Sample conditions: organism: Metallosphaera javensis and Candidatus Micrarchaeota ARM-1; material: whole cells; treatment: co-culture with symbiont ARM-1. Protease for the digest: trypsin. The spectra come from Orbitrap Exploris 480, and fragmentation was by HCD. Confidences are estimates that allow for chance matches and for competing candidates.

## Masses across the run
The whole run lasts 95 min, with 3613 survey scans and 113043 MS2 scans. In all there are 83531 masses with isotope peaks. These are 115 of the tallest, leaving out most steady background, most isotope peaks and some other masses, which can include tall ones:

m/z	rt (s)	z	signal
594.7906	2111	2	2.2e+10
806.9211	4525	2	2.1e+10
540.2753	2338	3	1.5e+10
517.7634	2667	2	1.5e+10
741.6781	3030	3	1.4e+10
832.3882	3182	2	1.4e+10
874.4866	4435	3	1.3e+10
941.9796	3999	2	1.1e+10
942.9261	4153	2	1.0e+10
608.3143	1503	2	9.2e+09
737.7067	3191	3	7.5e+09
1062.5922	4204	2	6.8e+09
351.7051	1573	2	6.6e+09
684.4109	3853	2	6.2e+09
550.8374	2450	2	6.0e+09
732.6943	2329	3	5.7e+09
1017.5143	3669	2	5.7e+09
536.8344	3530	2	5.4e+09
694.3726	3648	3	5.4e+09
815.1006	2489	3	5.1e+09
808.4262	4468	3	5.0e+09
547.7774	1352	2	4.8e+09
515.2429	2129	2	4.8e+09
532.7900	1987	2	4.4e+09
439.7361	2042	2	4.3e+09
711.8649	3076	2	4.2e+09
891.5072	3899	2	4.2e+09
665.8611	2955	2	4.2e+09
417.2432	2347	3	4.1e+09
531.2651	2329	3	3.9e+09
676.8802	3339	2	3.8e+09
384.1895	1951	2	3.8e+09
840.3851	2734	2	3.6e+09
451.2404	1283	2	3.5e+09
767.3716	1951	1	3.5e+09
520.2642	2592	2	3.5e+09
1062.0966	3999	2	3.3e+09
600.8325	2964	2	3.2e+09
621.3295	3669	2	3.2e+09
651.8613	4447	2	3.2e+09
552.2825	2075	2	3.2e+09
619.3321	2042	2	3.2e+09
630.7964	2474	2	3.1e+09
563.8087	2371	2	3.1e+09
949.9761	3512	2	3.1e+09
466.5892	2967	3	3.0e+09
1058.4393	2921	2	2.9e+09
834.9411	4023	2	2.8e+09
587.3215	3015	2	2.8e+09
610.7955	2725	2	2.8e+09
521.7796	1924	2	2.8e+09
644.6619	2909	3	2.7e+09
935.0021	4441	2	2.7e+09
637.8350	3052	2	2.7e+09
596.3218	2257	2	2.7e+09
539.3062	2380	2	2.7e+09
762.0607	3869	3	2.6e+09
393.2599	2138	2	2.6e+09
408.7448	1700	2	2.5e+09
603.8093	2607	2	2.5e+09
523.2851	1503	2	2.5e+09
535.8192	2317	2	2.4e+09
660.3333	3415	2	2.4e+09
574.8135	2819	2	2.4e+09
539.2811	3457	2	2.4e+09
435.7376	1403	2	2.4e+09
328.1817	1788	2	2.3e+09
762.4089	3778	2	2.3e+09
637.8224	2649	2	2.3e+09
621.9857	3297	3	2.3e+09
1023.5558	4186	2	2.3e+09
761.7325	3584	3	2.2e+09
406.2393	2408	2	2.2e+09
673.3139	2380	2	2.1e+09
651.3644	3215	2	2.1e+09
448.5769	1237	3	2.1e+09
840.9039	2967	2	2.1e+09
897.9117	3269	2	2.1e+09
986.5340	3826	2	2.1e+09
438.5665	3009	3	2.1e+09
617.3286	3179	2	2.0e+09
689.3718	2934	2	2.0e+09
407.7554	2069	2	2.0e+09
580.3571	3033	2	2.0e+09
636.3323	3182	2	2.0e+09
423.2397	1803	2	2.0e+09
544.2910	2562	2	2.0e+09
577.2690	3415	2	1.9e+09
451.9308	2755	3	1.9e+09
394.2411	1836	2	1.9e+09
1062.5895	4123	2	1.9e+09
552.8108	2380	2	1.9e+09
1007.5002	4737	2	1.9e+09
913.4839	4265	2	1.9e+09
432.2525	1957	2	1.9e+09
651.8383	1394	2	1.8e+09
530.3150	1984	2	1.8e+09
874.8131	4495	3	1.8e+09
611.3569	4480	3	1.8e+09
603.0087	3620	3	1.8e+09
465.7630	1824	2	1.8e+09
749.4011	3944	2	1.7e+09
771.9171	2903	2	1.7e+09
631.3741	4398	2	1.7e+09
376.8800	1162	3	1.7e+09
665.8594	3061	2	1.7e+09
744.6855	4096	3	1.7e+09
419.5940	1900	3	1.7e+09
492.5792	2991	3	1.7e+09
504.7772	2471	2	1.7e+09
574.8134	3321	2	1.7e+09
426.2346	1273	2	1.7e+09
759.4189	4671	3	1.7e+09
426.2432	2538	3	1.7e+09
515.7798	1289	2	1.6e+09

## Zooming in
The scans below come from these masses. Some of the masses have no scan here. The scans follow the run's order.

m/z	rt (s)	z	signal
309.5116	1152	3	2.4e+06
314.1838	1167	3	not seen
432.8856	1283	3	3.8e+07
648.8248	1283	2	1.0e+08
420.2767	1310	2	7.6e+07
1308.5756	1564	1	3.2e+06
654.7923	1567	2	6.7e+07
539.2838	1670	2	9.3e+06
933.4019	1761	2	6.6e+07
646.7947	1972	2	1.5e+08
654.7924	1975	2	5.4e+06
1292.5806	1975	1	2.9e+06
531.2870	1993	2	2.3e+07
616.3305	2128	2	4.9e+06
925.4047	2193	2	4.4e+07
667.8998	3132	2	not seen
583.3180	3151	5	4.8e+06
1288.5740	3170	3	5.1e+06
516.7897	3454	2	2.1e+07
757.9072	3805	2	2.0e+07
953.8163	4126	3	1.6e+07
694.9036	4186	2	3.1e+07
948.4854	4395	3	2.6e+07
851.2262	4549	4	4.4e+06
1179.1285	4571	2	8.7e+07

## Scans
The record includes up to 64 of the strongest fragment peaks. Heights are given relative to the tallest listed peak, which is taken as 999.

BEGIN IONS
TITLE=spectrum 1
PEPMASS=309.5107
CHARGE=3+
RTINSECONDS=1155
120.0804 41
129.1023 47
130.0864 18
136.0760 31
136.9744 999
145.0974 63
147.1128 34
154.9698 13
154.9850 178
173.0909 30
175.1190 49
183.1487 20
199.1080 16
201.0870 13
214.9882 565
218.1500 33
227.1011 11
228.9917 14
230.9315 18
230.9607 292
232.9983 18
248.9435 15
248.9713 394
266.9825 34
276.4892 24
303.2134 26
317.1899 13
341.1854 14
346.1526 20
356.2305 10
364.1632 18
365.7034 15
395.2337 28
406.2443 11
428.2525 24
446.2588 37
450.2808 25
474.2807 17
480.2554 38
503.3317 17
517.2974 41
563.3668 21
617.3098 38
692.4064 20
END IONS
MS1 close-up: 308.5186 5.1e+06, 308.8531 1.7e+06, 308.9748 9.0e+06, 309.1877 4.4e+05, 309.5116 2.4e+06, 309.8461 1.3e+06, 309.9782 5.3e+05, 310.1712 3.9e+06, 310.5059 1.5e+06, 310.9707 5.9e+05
Candidate: HPELFKR, probability 90%
Peaks accounted for:
m/z 120.0804: imm. F
m/z 175.1190: y1
m/z 303.2134: y2
m/z 346.1526: b3-H2O
m/z 364.1632: b3
m/z 395.2337: y6++
m/z 450.2808: y3
m/z 563.3668: y4
m/z 692.4064: y5

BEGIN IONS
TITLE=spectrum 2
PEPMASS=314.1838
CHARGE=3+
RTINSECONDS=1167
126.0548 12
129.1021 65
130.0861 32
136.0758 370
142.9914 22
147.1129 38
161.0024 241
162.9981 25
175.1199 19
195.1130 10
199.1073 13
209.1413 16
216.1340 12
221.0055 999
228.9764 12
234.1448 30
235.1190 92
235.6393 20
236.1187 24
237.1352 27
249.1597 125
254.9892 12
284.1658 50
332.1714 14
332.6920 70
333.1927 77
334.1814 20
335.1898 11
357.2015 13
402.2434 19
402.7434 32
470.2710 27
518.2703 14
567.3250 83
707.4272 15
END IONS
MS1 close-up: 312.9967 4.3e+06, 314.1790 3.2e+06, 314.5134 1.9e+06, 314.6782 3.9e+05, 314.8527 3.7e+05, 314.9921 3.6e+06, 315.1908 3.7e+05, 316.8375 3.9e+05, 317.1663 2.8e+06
Candidate: unidentified

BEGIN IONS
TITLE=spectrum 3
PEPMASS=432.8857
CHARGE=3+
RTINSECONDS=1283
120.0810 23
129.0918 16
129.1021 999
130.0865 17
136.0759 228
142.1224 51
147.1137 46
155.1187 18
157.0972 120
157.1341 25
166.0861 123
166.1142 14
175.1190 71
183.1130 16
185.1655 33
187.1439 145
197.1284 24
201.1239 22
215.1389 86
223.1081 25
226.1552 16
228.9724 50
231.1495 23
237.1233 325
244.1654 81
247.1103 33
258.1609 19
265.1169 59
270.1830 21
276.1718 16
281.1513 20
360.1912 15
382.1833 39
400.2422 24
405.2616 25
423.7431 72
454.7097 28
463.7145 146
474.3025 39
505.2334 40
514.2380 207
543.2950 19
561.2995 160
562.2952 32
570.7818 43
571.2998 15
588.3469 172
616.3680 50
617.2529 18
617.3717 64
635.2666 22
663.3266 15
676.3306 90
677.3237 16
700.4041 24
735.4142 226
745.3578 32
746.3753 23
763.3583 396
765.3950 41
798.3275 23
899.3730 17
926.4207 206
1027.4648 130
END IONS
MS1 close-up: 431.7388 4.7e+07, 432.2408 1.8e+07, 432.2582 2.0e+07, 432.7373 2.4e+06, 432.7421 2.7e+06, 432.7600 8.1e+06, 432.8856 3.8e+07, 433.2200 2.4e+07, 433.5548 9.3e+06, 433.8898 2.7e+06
Candidate: GVITYSDEREK, probability 99%
Peaks accounted for:
m/z 129.1021: a2
m/z 130.0865: y1-NH3
m/z 136.0759: imm. Y
m/z 147.1137: y1
m/z 157.0972: b2
m/z 187.1439: int IT-CO
m/z 197.1284: int IT-H2O
m/z 215.1389: int IT
m/z 237.1233: int TY-CO
m/z 265.1169: int TY
m/z 270.1830: b3
m/z 281.1513: y4++
m/z 382.1833: y6++
m/z 454.7097: y7-H2O++
m/z 463.7145: y7++
m/z 505.2334: y8-H2O++
m/z 514.2380: y8++
m/z 561.2995: y4
m/z 570.7818: y9++
m/z 676.3306: y5
m/z 763.3583: y6
m/z 926.4207: y7
m/z 1027.4648: y8

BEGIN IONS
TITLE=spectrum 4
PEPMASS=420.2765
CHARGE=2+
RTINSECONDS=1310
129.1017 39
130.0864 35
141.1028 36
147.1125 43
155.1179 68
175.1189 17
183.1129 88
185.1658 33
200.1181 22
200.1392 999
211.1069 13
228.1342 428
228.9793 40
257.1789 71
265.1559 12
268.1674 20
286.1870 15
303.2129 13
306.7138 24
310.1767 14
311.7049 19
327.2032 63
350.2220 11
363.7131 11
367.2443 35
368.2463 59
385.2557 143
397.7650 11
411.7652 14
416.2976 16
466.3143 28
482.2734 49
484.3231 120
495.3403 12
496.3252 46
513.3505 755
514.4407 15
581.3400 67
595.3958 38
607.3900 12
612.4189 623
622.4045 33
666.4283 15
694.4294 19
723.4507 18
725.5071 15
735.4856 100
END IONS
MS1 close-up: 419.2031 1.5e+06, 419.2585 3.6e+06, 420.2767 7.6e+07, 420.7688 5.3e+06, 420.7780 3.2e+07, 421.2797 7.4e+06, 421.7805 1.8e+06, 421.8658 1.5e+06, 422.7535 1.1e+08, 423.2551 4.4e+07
Candidate: NIVPLRK, probability 99%
Peaks accounted for:
m/z 129.1017: y1-H2O
m/z 130.0864: y1-NH3
m/z 147.1125: y1
m/z 200.1392: a2
m/z 211.1069: b2-NH3
m/z 228.1342: b2
m/z 257.1789: y4++
m/z 286.1870: y2-NH3
m/z 303.2129: y2
m/z 306.7138: y5++
m/z 310.1767: b3-NH3
m/z 327.2032: b3
m/z 367.2443: int PLR
m/z 411.7652: parent-NH3++
m/z 416.2976: y3
m/z 466.3143: int VPLR
m/z 495.3403: y4-H2O
m/z 496.3252: y4-NH3
m/z 513.3505: y4
m/z 595.3958: y5-NH3
m/z 612.4189: y5
m/z 725.5071: y6

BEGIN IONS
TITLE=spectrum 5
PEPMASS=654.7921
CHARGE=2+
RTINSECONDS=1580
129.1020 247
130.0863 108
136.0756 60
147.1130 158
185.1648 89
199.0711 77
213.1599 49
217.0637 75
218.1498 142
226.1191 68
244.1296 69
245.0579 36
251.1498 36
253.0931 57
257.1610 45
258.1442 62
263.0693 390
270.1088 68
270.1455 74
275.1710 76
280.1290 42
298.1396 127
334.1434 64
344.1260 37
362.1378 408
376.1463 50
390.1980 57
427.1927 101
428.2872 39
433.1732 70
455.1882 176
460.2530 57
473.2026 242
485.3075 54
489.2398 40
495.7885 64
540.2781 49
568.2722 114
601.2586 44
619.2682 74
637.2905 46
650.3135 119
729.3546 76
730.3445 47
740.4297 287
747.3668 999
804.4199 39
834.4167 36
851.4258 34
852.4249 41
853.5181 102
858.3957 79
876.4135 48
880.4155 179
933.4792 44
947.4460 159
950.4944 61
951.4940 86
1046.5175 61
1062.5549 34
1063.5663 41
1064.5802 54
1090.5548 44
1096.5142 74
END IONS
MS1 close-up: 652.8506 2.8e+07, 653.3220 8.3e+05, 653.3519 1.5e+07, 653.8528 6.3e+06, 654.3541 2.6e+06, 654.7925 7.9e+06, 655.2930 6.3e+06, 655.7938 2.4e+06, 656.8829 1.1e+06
Candidate: M[Oxidation]DVAEPPYDQK, probability 99%
Peaks accounted for:
m/z 129.1020: y1-H2O
m/z 130.0863: y1-NH3
m/z 136.0756: imm. Y
m/z 147.1130: y1
m/z 199.0711: b2-CH4SO
m/z 245.0579: b2-H2O
m/z 257.1610: y2-H2O
m/z 258.1442: y2-NH3
m/z 263.0693: b2
m/z 275.1710: y2
m/z 298.1396: b3-CH4SO
m/z 334.1434: a3
m/z 344.1260: b3-H2O
m/z 362.1378: b3
m/z 390.1980: y3
m/z 433.1732: b4
m/z 473.2026: int PPYD
m/z 601.2586: int PPYDQ
m/z 650.3135: y5
m/z 729.3546: y6-H2O
m/z 730.3445: y6-NH3
m/z 747.3668: y6
m/z 858.3957: y7-H2O
m/z 876.4135: y7
m/z 947.4460: y8
m/z 1046.5175: y9

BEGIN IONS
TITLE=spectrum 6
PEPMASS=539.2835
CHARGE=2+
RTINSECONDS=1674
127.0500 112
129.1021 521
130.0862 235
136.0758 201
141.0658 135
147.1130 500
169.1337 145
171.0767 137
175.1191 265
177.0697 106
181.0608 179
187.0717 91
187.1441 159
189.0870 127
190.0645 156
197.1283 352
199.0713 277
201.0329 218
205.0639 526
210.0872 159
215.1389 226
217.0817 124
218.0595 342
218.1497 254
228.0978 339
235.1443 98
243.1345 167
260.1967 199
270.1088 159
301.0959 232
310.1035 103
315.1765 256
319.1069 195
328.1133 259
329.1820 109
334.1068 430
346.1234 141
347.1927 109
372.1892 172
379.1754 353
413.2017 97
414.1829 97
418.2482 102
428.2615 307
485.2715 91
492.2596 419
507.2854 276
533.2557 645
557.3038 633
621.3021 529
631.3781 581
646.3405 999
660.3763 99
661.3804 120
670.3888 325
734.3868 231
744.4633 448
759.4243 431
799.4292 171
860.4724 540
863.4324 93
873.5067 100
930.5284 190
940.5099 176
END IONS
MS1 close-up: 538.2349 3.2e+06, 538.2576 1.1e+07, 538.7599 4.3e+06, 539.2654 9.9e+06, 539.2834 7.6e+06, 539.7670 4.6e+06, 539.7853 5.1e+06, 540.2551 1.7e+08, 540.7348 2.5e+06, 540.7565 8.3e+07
Candidate: M[Oxidation]GEIGSQVIK, probability 99%
Peaks accounted for:
m/z 129.1021: y1-H2O
m/z 130.0862: y1-NH3
m/z 141.0658: b2-CH4SO
m/z 147.1130: y1
m/z 177.0697: a2
m/z 205.0639: b2
m/z 260.1967: y2
m/z 270.1088: b3-CH4SO
m/z 334.1068: b3
m/z 372.1892: int GSQV
m/z 507.2854: parent-CH4SO++
m/z 631.3781: y6
m/z 744.4633: y7
m/z 873.5067: y8
m/z 930.5284: y9

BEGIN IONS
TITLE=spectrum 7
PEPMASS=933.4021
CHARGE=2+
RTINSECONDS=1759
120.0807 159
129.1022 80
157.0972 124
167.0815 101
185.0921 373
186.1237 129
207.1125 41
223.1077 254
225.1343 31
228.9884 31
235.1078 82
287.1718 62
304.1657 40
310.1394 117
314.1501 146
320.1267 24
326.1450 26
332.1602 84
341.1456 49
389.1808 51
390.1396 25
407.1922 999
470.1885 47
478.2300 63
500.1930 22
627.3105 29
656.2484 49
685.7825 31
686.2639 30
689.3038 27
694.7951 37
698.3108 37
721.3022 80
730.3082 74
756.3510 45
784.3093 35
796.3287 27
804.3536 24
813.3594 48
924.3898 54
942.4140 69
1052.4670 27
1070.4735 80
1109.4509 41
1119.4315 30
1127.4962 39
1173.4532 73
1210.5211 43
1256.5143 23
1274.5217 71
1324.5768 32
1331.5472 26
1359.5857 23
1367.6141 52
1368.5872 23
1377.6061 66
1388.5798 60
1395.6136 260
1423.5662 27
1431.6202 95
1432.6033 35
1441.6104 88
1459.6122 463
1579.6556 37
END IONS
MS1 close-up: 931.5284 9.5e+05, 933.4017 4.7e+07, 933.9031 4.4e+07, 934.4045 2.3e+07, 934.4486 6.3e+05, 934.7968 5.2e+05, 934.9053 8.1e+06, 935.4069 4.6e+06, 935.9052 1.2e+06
Candidate: GKTPGGEEGEGAGM[Oxidation]GGAPSFG, probability 99%
Peaks accounted for:
m/z 120.0807: imm. F
m/z 157.0972: int PS-CO
m/z 167.0815: int PS-H2O
m/z 185.0921: int PS
m/z 186.1237: b2
m/z 207.1125: int SF-CO
m/z 223.1077: y2
m/z 235.1078: int SF
m/z 287.1718: b3
m/z 310.1394: y3
m/z 314.1501: int PSF-H2O
m/z 332.1602: int PSF
m/z 341.1456: int PGGE
m/z 389.1808: y4-H2O
m/z 407.1922: y4
m/z 470.1885: int PGGEE
m/z 478.2300: y5
m/z 627.3105: b7
m/z 685.7825: b16-H2O++
m/z 694.7951: b16++
m/z 721.3022: y8-H2O
m/z 730.3082: b17++
m/z 756.3510: b8
m/z 796.3287: y9
m/z 924.3898: y11
m/z 942.4140: b10
m/z 1052.4670: b12-H2O
m/z 1070.4735: b12
m/z 1127.4962: b13
m/z 1256.5143: b14-H2O
m/z 1274.5217: b14
m/z 1324.5768: b16-CH4SO
m/z 1331.5472: b15
m/z 1388.5798: b16
m/z 1395.6136: b17-CH4SO
m/z 1431.6202: a17
m/z 1441.6104: b17-H2O
m/z 1459.6122: b17

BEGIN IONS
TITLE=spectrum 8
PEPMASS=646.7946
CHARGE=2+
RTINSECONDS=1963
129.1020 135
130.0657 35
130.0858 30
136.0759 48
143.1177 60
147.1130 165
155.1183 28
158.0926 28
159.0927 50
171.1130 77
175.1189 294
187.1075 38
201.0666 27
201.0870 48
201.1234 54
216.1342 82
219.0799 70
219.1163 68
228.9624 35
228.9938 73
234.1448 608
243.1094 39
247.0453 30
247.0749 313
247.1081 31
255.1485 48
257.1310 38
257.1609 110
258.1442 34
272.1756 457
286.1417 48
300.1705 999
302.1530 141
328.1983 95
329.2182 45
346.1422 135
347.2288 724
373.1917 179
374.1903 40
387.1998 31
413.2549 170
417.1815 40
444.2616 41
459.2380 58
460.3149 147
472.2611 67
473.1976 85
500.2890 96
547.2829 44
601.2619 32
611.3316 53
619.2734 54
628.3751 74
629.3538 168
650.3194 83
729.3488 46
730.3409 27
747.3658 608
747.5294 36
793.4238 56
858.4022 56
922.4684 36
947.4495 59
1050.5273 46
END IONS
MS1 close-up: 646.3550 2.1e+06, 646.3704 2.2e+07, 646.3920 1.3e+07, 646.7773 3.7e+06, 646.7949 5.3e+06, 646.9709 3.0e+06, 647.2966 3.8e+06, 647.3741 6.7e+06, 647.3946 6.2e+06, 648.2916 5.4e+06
Relative to scan 5, the neutral mass is about 16.00 Da lighter. The peaks in common include scan 5's y1, y5, y6 and y8. Moved by the same mass: scan 5's b2 to 247.0749, b3 to 346.1422, b4 to 417.1815.
Candidate: MDVAEPPYDQK, probability 99%
Peaks accounted for:
m/z 129.1020: y1-H2O
m/z 130.0858: y1-NH3
m/z 136.0759: imm. Y
m/z 147.1130: y1
m/z 219.0799: a2
m/z 247.0749: b2
m/z 257.1609: y2-H2O
m/z 258.1442: y2-NH3
m/z 286.1417: int DVA
m/z 346.1422: b3
m/z 374.1903: y6++
m/z 417.1815: b4
m/z 601.2619: int PPYDQ
m/z 650.3194: y5
m/z 729.3488: y6-H2O
m/z 730.3409: y6-NH3
m/z 747.3658: y6
m/z 858.4022: y7-H2O
m/z 947.4495: y8

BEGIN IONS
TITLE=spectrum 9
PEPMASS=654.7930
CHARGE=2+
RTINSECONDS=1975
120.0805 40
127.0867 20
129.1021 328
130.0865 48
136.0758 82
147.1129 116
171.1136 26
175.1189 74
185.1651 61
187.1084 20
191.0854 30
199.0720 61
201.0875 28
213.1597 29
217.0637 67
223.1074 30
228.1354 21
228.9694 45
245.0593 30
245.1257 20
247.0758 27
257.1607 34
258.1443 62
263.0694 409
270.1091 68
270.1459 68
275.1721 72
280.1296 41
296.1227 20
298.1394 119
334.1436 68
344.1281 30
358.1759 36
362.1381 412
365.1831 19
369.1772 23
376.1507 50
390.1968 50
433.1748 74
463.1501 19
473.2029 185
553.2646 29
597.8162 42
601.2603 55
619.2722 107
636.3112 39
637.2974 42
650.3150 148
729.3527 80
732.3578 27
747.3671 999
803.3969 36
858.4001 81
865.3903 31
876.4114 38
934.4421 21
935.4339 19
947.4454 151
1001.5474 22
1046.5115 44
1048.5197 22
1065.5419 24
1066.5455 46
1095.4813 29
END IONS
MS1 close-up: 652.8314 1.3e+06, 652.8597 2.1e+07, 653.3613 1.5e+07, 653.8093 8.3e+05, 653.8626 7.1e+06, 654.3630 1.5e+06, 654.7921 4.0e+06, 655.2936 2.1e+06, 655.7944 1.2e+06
The same precursor as scan 5, but 7 min later. The peaks in common include that scan's y1, y2, y3, y5, y6, y7, y8 and y9.
Candidate: M[Oxidation]DVAEPPYDQK, probability 99%
Peaks accounted for:
m/z 129.1021: y1-H2O
m/z 130.0865: y1-NH3
m/z 136.0758: imm. Y
m/z 147.1129: y1
m/z 171.1136: int VA
m/z 199.0720: b2-CH4SO
m/z 201.0875: int AE
m/z 245.0593: b2-H2O
m/z 257.1607: y2-H2O
m/z 258.1443: y2-NH3
m/z 263.0694: b2
m/z 275.1721: y2
m/z 298.1394: b3-CH4SO
m/z 334.1436: a3
m/z 344.1281: b3-H2O
m/z 358.1759: int PPY
m/z 362.1381: b3
m/z 365.1831: y6-H2O++
m/z 369.1772: b4-CH4SO
m/z 376.1507: int PYD
m/z 390.1968: y3
m/z 433.1748: b4
m/z 473.2029: int PPYD
m/z 553.2646: y4
m/z 601.2603: int PPYDQ
m/z 650.3150: y5
m/z 729.3527: y6-H2O
m/z 747.3671: y6
m/z 858.4001: y7-H2O
m/z 876.4114: y7
m/z 947.4454: y8
m/z 1046.5115: y9

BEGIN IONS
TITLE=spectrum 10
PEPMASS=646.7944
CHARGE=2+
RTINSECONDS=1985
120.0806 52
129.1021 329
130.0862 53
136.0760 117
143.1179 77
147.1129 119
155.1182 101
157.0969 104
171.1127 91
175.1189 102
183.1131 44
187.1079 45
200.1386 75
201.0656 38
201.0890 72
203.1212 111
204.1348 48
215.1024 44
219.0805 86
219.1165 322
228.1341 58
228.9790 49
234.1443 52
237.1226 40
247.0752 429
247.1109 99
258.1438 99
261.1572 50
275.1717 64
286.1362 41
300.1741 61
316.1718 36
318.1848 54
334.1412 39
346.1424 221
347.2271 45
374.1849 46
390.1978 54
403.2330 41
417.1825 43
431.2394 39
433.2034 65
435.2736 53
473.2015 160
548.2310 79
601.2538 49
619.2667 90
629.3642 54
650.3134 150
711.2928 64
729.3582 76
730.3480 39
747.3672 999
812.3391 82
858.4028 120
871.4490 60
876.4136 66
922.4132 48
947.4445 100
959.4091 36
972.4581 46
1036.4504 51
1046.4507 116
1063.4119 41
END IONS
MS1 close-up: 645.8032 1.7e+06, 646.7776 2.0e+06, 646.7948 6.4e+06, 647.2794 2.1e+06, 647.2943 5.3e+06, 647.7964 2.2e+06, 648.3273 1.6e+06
The same precursor as scan 8 and at about the same time. Recurring here: that scan's b2, b3, b4, y1, y5, y6, y6++ and y8.
Candidate: MDVAEPPYDQK, probability 99%
Peaks accounted for:
m/z 129.1021: y1-H2O
m/z 130.0862: y1-NH3
m/z 136.0760: imm. Y
m/z 143.1179: int VA-CO
m/z 147.1129: y1
m/z 171.1127: int VA
m/z 187.1079: int DV-CO
m/z 201.0890: int AE
m/z 215.1024: int DV
m/z 219.0805: a2
m/z 247.0752: b2
m/z 258.1438: y2-NH3
m/z 275.1717: y2
m/z 346.1424: b3
m/z 374.1849: y6++
m/z 390.1978: y3
m/z 417.1825: b4
m/z 473.2015: int PPYD
m/z 650.3134: y5
m/z 729.3582: y6-H2O
m/z 730.3480: y6-NH3
m/z 747.3672: y6
m/z 858.4028: y7-H2O
m/z 876.4136: y7
m/z 947.4445: y8
Looks chimeric with: M[Oxidation]VSFTYDDNGK (2+), giving y2 204.1348, b2 247.1109, b3 334.1412, y4 433.2034, y5 548.2310, y6 711.2928, y7 812.3391, y8 959.4091

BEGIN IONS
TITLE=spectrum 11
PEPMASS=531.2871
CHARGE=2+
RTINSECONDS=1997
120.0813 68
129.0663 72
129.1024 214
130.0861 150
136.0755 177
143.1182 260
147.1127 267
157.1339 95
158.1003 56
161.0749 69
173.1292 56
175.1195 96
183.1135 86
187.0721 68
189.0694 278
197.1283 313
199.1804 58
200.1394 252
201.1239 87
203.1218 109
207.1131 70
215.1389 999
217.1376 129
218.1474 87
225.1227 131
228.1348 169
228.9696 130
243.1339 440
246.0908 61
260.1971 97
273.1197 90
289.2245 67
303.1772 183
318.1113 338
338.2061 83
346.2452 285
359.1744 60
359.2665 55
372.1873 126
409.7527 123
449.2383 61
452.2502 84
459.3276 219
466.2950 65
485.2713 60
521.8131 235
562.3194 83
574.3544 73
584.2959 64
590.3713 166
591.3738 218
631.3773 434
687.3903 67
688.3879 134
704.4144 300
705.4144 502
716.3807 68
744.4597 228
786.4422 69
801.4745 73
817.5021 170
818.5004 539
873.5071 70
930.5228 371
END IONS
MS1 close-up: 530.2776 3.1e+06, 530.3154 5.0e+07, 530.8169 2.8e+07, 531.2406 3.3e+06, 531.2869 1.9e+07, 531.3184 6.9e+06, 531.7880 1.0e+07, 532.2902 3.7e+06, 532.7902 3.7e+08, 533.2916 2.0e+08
Relative to scan 6, the neutral mass is about 15.99 Da lighter. Recurring here: that scan's y1, y2, y6, y7, y8 and y9. Moved by the same mass: scan 6's b2 to 189.0694, b3 to 318.1113.
Candidate: MGEIGSQVIK, probability 99%
Peaks accounted for:
m/z 129.1024: y1-H2O
m/z 130.0861: y1-NH3
m/z 147.1127: y1
m/z 161.0749: a2
m/z 189.0694: b2
m/z 260.1971: y2
m/z 273.1197: int GSQ
m/z 318.1113: b3
m/z 359.2665: y3
m/z 372.1873: int GSQV
m/z 574.3544: y5
m/z 631.3773: y6
m/z 744.4597: y7
m/z 873.5071: y8
m/z 930.5228: y9

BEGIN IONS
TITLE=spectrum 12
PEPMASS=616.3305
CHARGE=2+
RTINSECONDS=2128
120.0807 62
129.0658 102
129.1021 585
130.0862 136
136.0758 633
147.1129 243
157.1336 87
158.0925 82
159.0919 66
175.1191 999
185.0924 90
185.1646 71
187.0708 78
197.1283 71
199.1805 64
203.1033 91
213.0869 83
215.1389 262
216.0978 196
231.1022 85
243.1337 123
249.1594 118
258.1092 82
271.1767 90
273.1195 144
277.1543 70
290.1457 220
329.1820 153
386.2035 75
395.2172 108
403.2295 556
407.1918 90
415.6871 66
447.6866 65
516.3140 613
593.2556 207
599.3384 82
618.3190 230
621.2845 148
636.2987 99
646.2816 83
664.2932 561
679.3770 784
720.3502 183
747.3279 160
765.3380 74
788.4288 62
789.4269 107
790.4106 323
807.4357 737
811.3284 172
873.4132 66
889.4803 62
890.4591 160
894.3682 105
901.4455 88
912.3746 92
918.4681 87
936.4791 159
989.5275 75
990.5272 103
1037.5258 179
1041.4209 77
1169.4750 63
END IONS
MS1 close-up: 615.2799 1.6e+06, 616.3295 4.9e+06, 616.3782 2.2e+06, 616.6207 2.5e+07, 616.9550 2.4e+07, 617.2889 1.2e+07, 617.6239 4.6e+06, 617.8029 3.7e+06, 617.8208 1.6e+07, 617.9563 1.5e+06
Candidate: EIVGIVGESGSGK, probability 90%
Peaks accounted for:
m/z 129.1021: y1-H2O
m/z 130.0862: y1-NH3
m/z 147.1129: y1
m/z 215.1389: a2
m/z 243.1337: b2
m/z 621.2845: y7
m/z 720.3502: y8
m/z 890.4591: y10
m/z 989.5275: y11

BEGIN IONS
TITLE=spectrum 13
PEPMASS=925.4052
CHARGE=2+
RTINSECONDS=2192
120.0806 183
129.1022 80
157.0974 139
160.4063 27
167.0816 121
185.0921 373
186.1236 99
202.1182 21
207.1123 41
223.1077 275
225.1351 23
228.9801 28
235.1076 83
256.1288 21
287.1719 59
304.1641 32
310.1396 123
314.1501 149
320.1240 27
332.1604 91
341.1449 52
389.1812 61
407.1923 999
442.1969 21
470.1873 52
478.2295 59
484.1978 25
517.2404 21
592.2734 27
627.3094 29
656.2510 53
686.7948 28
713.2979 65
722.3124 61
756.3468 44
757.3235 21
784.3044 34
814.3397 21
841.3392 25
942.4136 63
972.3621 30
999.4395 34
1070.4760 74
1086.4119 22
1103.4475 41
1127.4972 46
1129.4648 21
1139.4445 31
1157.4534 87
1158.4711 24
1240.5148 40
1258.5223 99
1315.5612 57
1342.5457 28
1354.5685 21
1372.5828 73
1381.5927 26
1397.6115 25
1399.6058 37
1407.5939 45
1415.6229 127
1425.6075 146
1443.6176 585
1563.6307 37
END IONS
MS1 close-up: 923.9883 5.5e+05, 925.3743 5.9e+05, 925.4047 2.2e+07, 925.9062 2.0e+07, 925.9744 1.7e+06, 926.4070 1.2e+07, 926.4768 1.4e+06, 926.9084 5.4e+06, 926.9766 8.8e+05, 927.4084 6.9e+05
Compared with scan 7, the neutral mass is about 15.99 Da lighter. The peaks in common include scan 7's b8, b10, b12, b13, y2, y3, y4 and y5. Shifted by that mass, divided by the ion's charge: that scan's b15 to 1315.5612, b16 to 1372.5828, b16++ to 686.7948, b17 to 1443.6176, b17++ to 722.3124.
Candidate: GKTPGGEEGEGAGMGGAPSFG, probability 99%
Peaks accounted for:
m/z 120.0806: imm. F
m/z 157.0974: int PS-CO
m/z 167.0816: int PS-H2O
m/z 185.0921: int PS
m/z 186.1236: b2
m/z 207.1123: int SF-CO
m/z 223.1077: y2
m/z 235.1076: int SF
m/z 256.1288: int TPG
m/z 287.1719: b3
m/z 310.1396: y3
m/z 314.1501: int PSF-H2O
m/z 332.1604: int PSF
m/z 341.1449: int PGGE
m/z 389.1812: y4-H2O
m/z 407.1923: y4
m/z 470.1873: int PGGEE
m/z 478.2295: y5
m/z 517.2404: y6-H2O
m/z 592.2734: y7
m/z 627.3094: b7
m/z 686.7948: b16++
m/z 722.3124: b17++
m/z 756.3468: b8
m/z 942.4136: b10
m/z 999.4395: b11
m/z 1070.4760: b12
m/z 1127.4972: b13
m/z 1240.5148: b14-H2O
m/z 1315.5612: b15
m/z 1354.5685: b16-H2O
m/z 1372.5828: b16
m/z 1415.6229: a17
m/z 1425.6075: b17-H2O
m/z 1443.6176: b17
m/z 1563.6307: y18

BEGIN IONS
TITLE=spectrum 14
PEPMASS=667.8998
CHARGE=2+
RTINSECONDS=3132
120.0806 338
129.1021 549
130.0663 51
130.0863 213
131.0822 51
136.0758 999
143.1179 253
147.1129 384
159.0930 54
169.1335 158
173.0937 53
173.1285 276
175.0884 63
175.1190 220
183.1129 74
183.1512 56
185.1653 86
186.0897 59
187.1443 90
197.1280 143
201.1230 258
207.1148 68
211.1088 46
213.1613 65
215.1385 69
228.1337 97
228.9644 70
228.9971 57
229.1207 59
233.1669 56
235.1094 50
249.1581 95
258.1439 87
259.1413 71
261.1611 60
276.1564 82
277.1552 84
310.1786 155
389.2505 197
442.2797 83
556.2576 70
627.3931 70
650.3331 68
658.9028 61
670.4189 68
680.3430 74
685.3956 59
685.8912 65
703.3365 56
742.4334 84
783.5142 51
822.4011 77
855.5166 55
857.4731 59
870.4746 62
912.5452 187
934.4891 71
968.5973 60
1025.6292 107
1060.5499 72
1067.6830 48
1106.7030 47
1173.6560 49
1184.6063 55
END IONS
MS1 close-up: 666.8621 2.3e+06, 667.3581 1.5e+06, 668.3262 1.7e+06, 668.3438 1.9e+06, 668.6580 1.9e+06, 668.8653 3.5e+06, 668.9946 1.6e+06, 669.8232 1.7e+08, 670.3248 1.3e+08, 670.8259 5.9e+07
Candidate: EVSLK[Methyl]VLELYK, probability 85%
Peaks accounted for:
m/z 129.1021: y1-H2O
m/z 130.0863: y1-NH3
m/z 136.0758: imm. Y
m/z 147.1129: y1
m/z 201.1230: a2
m/z 211.1088: b2-H2O
m/z 229.1207: b2
m/z 310.1786: y2
m/z 658.9028: parent-H2O++
m/z 670.4189: b6
m/z 783.5142: b7
m/z 912.5452: b8
m/z 1025.6292: b9
m/z 1106.7030: y9

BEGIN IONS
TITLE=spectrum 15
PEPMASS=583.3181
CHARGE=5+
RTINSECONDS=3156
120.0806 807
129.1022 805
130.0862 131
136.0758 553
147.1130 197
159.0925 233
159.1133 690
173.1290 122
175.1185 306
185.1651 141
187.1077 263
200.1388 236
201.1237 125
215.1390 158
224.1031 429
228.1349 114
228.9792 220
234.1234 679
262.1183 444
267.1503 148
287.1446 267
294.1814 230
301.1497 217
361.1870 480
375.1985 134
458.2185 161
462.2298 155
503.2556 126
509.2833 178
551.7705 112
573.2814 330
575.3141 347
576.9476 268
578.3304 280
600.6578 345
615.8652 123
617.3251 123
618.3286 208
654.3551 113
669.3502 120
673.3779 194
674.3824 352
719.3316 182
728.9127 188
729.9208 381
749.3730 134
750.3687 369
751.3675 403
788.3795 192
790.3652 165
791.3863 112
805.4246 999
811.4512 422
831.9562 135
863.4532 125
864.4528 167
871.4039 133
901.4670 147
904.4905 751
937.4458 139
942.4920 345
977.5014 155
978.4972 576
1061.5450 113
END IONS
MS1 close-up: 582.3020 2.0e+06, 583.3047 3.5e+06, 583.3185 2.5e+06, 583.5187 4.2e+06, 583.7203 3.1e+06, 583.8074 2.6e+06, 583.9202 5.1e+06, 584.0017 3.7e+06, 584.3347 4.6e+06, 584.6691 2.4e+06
Candidate: KGGTIEDSILVHGLVLDKEVVHPGM[Oxidation]PR, probability 90%
Peaks accounted for:
m/z 175.1185: y1
m/z 287.1446: y5++
m/z 458.2185: y4-H2O
m/z 509.2833: y5-CH4SO
m/z 573.2814: y5
m/z 600.6578: y16+++
m/z 617.3251: b12-NH3++
m/z 654.3551: b13++
m/z 788.3795: b8
m/z 831.9562: y15++
m/z 901.4670: b9

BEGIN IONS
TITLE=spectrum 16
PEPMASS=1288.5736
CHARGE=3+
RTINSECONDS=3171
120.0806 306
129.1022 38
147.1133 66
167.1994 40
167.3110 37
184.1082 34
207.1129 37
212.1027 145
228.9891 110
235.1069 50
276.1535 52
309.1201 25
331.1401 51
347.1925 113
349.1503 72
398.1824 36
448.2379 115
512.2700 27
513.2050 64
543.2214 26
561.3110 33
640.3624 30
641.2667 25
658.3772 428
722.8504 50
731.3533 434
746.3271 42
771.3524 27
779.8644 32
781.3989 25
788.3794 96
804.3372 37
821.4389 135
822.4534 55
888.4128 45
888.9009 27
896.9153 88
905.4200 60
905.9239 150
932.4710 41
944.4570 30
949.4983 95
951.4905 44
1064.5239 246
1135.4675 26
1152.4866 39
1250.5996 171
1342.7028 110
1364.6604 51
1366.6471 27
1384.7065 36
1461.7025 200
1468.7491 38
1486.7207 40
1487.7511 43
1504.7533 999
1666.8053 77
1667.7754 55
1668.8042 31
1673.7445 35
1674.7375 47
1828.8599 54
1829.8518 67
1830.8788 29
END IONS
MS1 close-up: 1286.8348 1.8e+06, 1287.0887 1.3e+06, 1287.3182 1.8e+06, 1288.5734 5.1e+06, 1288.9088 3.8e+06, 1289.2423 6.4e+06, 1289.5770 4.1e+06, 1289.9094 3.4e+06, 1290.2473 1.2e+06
Candidate: no peptide assigned

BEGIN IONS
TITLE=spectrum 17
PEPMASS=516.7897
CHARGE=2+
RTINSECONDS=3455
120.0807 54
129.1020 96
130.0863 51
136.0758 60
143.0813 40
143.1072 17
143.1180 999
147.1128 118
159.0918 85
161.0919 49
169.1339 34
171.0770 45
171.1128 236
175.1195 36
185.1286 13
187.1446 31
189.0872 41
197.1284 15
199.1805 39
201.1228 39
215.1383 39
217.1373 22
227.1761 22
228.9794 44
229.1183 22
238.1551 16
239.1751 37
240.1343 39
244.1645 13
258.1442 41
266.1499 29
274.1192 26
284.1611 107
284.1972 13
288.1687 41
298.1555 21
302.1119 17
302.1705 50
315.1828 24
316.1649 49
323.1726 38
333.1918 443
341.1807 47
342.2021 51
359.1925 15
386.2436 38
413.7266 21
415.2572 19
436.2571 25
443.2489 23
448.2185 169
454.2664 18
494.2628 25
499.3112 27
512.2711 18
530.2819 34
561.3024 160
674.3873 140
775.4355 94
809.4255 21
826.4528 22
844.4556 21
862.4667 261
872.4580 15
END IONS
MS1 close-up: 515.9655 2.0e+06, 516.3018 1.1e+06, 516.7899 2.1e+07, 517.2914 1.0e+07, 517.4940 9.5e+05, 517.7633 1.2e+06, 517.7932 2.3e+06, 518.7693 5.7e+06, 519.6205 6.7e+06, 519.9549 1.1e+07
Candidate: GLSTLIDWK, probability 99%
Peaks accounted for:
m/z 129.1020: y1-H2O
m/z 130.0863: y1-NH3
m/z 143.1180: a2
m/z 147.1128: y1
m/z 159.0918: imm. W
m/z 161.0919: int ST-CO
m/z 171.0770: int ST-H2O
m/z 171.1128: b2
m/z 187.1446: int TL-CO
m/z 189.0872: int ST
m/z 197.1284: int TL-H2O
m/z 199.1805: int LI-CO
m/z 201.1228: int LS
m/z 215.1383: int TL
m/z 227.1761: int LI
m/z 229.1183: int ID
m/z 240.1343: b3-H2O
m/z 258.1442: b3
m/z 274.1192: int DW-CO
m/z 284.1611: int LST-H2O
m/z 302.1119: int DW
m/z 302.1705: int LST
m/z 315.1828: y2-H2O
m/z 316.1649: y2-NH3
m/z 333.1918: y2
m/z 341.1807: b4-H2O
m/z 342.2021: int LID
m/z 359.1925: b4
m/z 415.2572: int LSTL
m/z 443.2489: int TLID
m/z 448.2185: y3
m/z 454.2664: b5-H2O
m/z 561.3024: y4
m/z 674.3873: y5
m/z 775.4355: y6
m/z 844.4556: y7-H2O
m/z 862.4667: y7

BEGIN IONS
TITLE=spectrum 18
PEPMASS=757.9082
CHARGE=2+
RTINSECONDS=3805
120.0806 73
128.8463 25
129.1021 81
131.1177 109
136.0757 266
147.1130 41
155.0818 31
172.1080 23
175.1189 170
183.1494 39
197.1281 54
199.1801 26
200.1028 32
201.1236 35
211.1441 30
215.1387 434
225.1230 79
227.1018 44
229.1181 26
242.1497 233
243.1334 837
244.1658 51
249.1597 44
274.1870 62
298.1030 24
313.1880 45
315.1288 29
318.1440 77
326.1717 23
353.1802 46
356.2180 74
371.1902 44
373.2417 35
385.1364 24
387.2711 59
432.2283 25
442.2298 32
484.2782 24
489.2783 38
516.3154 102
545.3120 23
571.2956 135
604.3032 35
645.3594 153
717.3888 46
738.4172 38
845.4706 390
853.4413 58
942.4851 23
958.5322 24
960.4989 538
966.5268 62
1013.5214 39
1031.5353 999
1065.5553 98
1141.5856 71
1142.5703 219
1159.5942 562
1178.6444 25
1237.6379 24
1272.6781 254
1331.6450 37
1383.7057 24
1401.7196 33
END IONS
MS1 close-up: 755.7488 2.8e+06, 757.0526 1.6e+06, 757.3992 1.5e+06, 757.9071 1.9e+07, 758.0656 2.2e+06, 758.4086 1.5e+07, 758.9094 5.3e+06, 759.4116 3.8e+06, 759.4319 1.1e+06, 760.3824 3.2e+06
Candidate: IEIQADSLEEIVR, probability 99%
Peaks accounted for:
m/z 172.1080: int QA-CO
m/z 175.1189: y1
m/z 200.1028: int QA
m/z 201.1236: int SL
m/z 215.1387: a2
m/z 225.1230: b2-H2O
m/z 242.1497: int IQ
m/z 243.1334: b2
m/z 274.1870: y2
m/z 313.1880: int IQA
m/z 315.1288: int QAD
m/z 353.1802: int EIQ-H2O
m/z 356.2180: b3
m/z 371.1902: int EIQ
m/z 387.2711: y3
m/z 442.2298: int EIQA
m/z 484.2782: b4
m/z 516.3154: y4
m/z 571.2956: y10-H2O++
m/z 645.3594: y5
m/z 845.4706: y7
m/z 942.4851: y8-H2O
m/z 960.4989: y8
m/z 1013.5214: y9-H2O
m/z 1031.5353: y9
m/z 1141.5856: y10-H2O
m/z 1142.5703: y10-NH3
m/z 1159.5942: y10
m/z 1272.6781: y11
m/z 1383.7057: y12-H2O
m/z 1401.7196: y12

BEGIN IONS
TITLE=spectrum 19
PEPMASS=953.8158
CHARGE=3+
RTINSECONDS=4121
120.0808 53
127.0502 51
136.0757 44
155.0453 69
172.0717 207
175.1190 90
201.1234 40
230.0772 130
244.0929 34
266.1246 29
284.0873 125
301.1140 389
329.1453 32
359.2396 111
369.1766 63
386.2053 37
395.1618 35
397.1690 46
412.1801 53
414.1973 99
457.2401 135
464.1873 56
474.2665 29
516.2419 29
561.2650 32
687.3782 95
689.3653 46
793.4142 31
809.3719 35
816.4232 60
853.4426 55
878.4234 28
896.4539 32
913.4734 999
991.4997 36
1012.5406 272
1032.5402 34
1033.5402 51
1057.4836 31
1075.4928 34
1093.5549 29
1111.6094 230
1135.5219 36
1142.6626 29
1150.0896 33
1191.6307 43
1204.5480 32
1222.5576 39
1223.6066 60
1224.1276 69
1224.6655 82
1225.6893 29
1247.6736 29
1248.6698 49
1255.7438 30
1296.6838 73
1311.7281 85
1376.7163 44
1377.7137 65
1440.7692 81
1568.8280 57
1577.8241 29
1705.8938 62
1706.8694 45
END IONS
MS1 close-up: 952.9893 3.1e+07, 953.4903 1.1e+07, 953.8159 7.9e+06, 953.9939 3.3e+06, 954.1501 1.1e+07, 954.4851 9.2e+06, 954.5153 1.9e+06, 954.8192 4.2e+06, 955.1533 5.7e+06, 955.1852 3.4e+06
Candidate: no peptide assigned

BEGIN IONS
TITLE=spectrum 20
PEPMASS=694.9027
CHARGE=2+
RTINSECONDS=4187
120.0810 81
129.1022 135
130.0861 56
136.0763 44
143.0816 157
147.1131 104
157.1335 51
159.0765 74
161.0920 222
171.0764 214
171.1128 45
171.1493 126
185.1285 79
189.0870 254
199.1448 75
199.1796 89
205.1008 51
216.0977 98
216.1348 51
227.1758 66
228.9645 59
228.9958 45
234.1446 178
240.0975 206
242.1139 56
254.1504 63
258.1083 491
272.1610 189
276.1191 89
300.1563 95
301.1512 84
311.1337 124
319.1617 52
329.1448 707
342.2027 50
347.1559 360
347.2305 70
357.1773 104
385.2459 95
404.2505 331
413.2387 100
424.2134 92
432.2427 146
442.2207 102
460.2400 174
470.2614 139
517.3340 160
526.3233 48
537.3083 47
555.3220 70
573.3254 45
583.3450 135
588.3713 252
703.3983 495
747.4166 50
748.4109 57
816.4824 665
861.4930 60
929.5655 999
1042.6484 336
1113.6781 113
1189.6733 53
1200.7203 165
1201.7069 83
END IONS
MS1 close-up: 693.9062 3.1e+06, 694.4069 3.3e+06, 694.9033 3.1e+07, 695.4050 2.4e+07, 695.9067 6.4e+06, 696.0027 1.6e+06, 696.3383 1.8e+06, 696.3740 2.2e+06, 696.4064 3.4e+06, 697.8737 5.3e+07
Candidate: STSAILIDALGLSK, probability 99%
Peaks accounted for:
m/z 129.1022: y1-H2O
m/z 130.0861: y1-NH3
m/z 147.1131: y1
m/z 157.1335: int AI-CO
m/z 159.0765: int SA
m/z 161.0920: a2
m/z 171.0764: b2-H2O
m/z 171.1128: int LG
m/z 185.1285: int AI
m/z 189.0870: b2
m/z 199.1796: int IL-CO
m/z 216.1348: y2-H2O
m/z 227.1758: int IL
m/z 234.1446: y2
m/z 254.1504: int SAI-H2O
m/z 258.1083: b3-H2O
m/z 272.1610: int SAI
m/z 276.1191: b3
m/z 300.1563: int IDA
m/z 319.1617: a4
m/z 329.1448: b4-H2O
m/z 342.2027: int LID
m/z 347.1559: b4
m/z 347.2305: y3
m/z 357.1773: int DALG
m/z 385.2459: int SAIL
m/z 404.2505: y4
m/z 413.2387: int LIDA
m/z 432.2427: a5
m/z 460.2400: b5
m/z 517.3340: y5
m/z 573.3254: b6
m/z 588.3713: y6
m/z 703.3983: y7
m/z 816.4824: y8
m/z 929.5655: y9
m/z 1042.6484: y10
m/z 1113.6781: y11
m/z 1200.7203: y12

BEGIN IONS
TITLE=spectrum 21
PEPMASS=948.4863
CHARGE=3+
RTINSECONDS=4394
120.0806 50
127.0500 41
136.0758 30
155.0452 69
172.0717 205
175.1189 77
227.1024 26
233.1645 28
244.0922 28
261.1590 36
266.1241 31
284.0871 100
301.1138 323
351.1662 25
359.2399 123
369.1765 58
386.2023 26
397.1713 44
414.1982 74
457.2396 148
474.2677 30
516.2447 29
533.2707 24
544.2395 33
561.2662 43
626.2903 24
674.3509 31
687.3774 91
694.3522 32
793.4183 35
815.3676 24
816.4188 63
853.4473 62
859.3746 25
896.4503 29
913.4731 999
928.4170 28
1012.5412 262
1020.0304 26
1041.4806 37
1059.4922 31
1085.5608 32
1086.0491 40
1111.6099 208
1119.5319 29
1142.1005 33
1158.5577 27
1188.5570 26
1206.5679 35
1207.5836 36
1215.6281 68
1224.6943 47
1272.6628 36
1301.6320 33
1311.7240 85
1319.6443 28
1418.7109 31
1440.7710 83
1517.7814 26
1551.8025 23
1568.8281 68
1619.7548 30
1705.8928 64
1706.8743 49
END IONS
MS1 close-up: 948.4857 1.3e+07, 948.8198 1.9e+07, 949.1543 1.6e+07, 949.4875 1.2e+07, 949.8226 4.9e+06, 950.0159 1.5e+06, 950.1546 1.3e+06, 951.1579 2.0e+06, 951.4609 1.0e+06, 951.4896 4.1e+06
Candidate: none found

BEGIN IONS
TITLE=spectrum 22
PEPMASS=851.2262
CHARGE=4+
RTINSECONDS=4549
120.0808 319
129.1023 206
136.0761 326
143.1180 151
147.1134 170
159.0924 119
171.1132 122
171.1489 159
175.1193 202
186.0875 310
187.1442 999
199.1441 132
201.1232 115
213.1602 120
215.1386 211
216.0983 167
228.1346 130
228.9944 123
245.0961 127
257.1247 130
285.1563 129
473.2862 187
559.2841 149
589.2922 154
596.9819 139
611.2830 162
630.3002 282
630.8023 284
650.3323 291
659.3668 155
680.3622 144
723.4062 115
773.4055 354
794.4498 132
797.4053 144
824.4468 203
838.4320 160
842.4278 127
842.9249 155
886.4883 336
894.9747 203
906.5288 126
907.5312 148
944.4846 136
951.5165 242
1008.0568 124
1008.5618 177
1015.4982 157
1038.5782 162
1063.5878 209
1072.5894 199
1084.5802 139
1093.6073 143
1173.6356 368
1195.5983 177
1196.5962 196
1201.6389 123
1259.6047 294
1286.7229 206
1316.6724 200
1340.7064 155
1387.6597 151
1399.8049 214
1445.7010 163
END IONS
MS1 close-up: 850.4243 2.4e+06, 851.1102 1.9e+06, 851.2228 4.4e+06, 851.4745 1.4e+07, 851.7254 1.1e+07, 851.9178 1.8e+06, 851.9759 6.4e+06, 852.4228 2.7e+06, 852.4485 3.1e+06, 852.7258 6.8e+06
Candidate: no reliable match

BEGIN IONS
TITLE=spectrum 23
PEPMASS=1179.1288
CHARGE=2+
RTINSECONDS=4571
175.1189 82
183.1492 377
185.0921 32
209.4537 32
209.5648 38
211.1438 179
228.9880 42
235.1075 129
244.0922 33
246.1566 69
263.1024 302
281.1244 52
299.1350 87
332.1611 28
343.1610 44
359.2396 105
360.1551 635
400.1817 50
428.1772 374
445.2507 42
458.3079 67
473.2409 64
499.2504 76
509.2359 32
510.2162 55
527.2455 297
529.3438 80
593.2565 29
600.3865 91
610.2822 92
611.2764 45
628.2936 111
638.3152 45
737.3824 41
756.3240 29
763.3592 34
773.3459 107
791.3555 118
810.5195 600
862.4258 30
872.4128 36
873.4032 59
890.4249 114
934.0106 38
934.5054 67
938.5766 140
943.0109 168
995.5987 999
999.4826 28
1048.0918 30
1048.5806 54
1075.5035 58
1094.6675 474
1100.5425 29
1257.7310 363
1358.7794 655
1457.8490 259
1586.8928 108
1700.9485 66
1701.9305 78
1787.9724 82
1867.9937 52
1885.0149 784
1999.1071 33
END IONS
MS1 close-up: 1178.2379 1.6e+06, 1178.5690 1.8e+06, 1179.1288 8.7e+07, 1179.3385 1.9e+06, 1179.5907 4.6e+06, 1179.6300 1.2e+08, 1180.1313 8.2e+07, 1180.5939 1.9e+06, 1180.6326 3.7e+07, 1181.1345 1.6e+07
Candidate: no reliable match

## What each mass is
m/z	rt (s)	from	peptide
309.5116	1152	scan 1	HPELFKR
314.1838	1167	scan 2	unassigned
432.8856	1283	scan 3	GVITYSDEREK
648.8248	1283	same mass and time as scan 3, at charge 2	GVITYSDEREK
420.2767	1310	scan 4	NIVPLRK
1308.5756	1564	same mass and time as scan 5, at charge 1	M[Oxidation]DVAEPPYDQK
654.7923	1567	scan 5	M[Oxidation]DVAEPPYDQK
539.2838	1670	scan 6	M[Oxidation]GEIGSQVIK
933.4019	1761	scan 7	GKTPGGEEGEGAGM[Oxidation]GGAPSFG
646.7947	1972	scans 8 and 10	MDVAEPPYDQK
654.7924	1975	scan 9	M[Oxidation]DVAEPPYDQK
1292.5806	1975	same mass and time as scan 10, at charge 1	MDVAEPPYDQK
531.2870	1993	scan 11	MGEIGSQVIK
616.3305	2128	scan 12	EIVGIVGESGSGK
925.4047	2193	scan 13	GKTPGGEEGEGAGMGGAPSFG
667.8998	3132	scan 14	EVSLK[Methyl]VLELYK
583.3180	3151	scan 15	KGGTIEDSILVHGLVLDKEVVHPGM[Oxidation]PR
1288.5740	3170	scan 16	unassigned
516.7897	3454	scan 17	GLSTLIDWK
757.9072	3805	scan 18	IEIQADSLEEIVR
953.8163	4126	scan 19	unassigned
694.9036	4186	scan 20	STSAILIDALGLSK
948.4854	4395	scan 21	unassigned
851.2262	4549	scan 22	unassigned
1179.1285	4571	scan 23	unassigned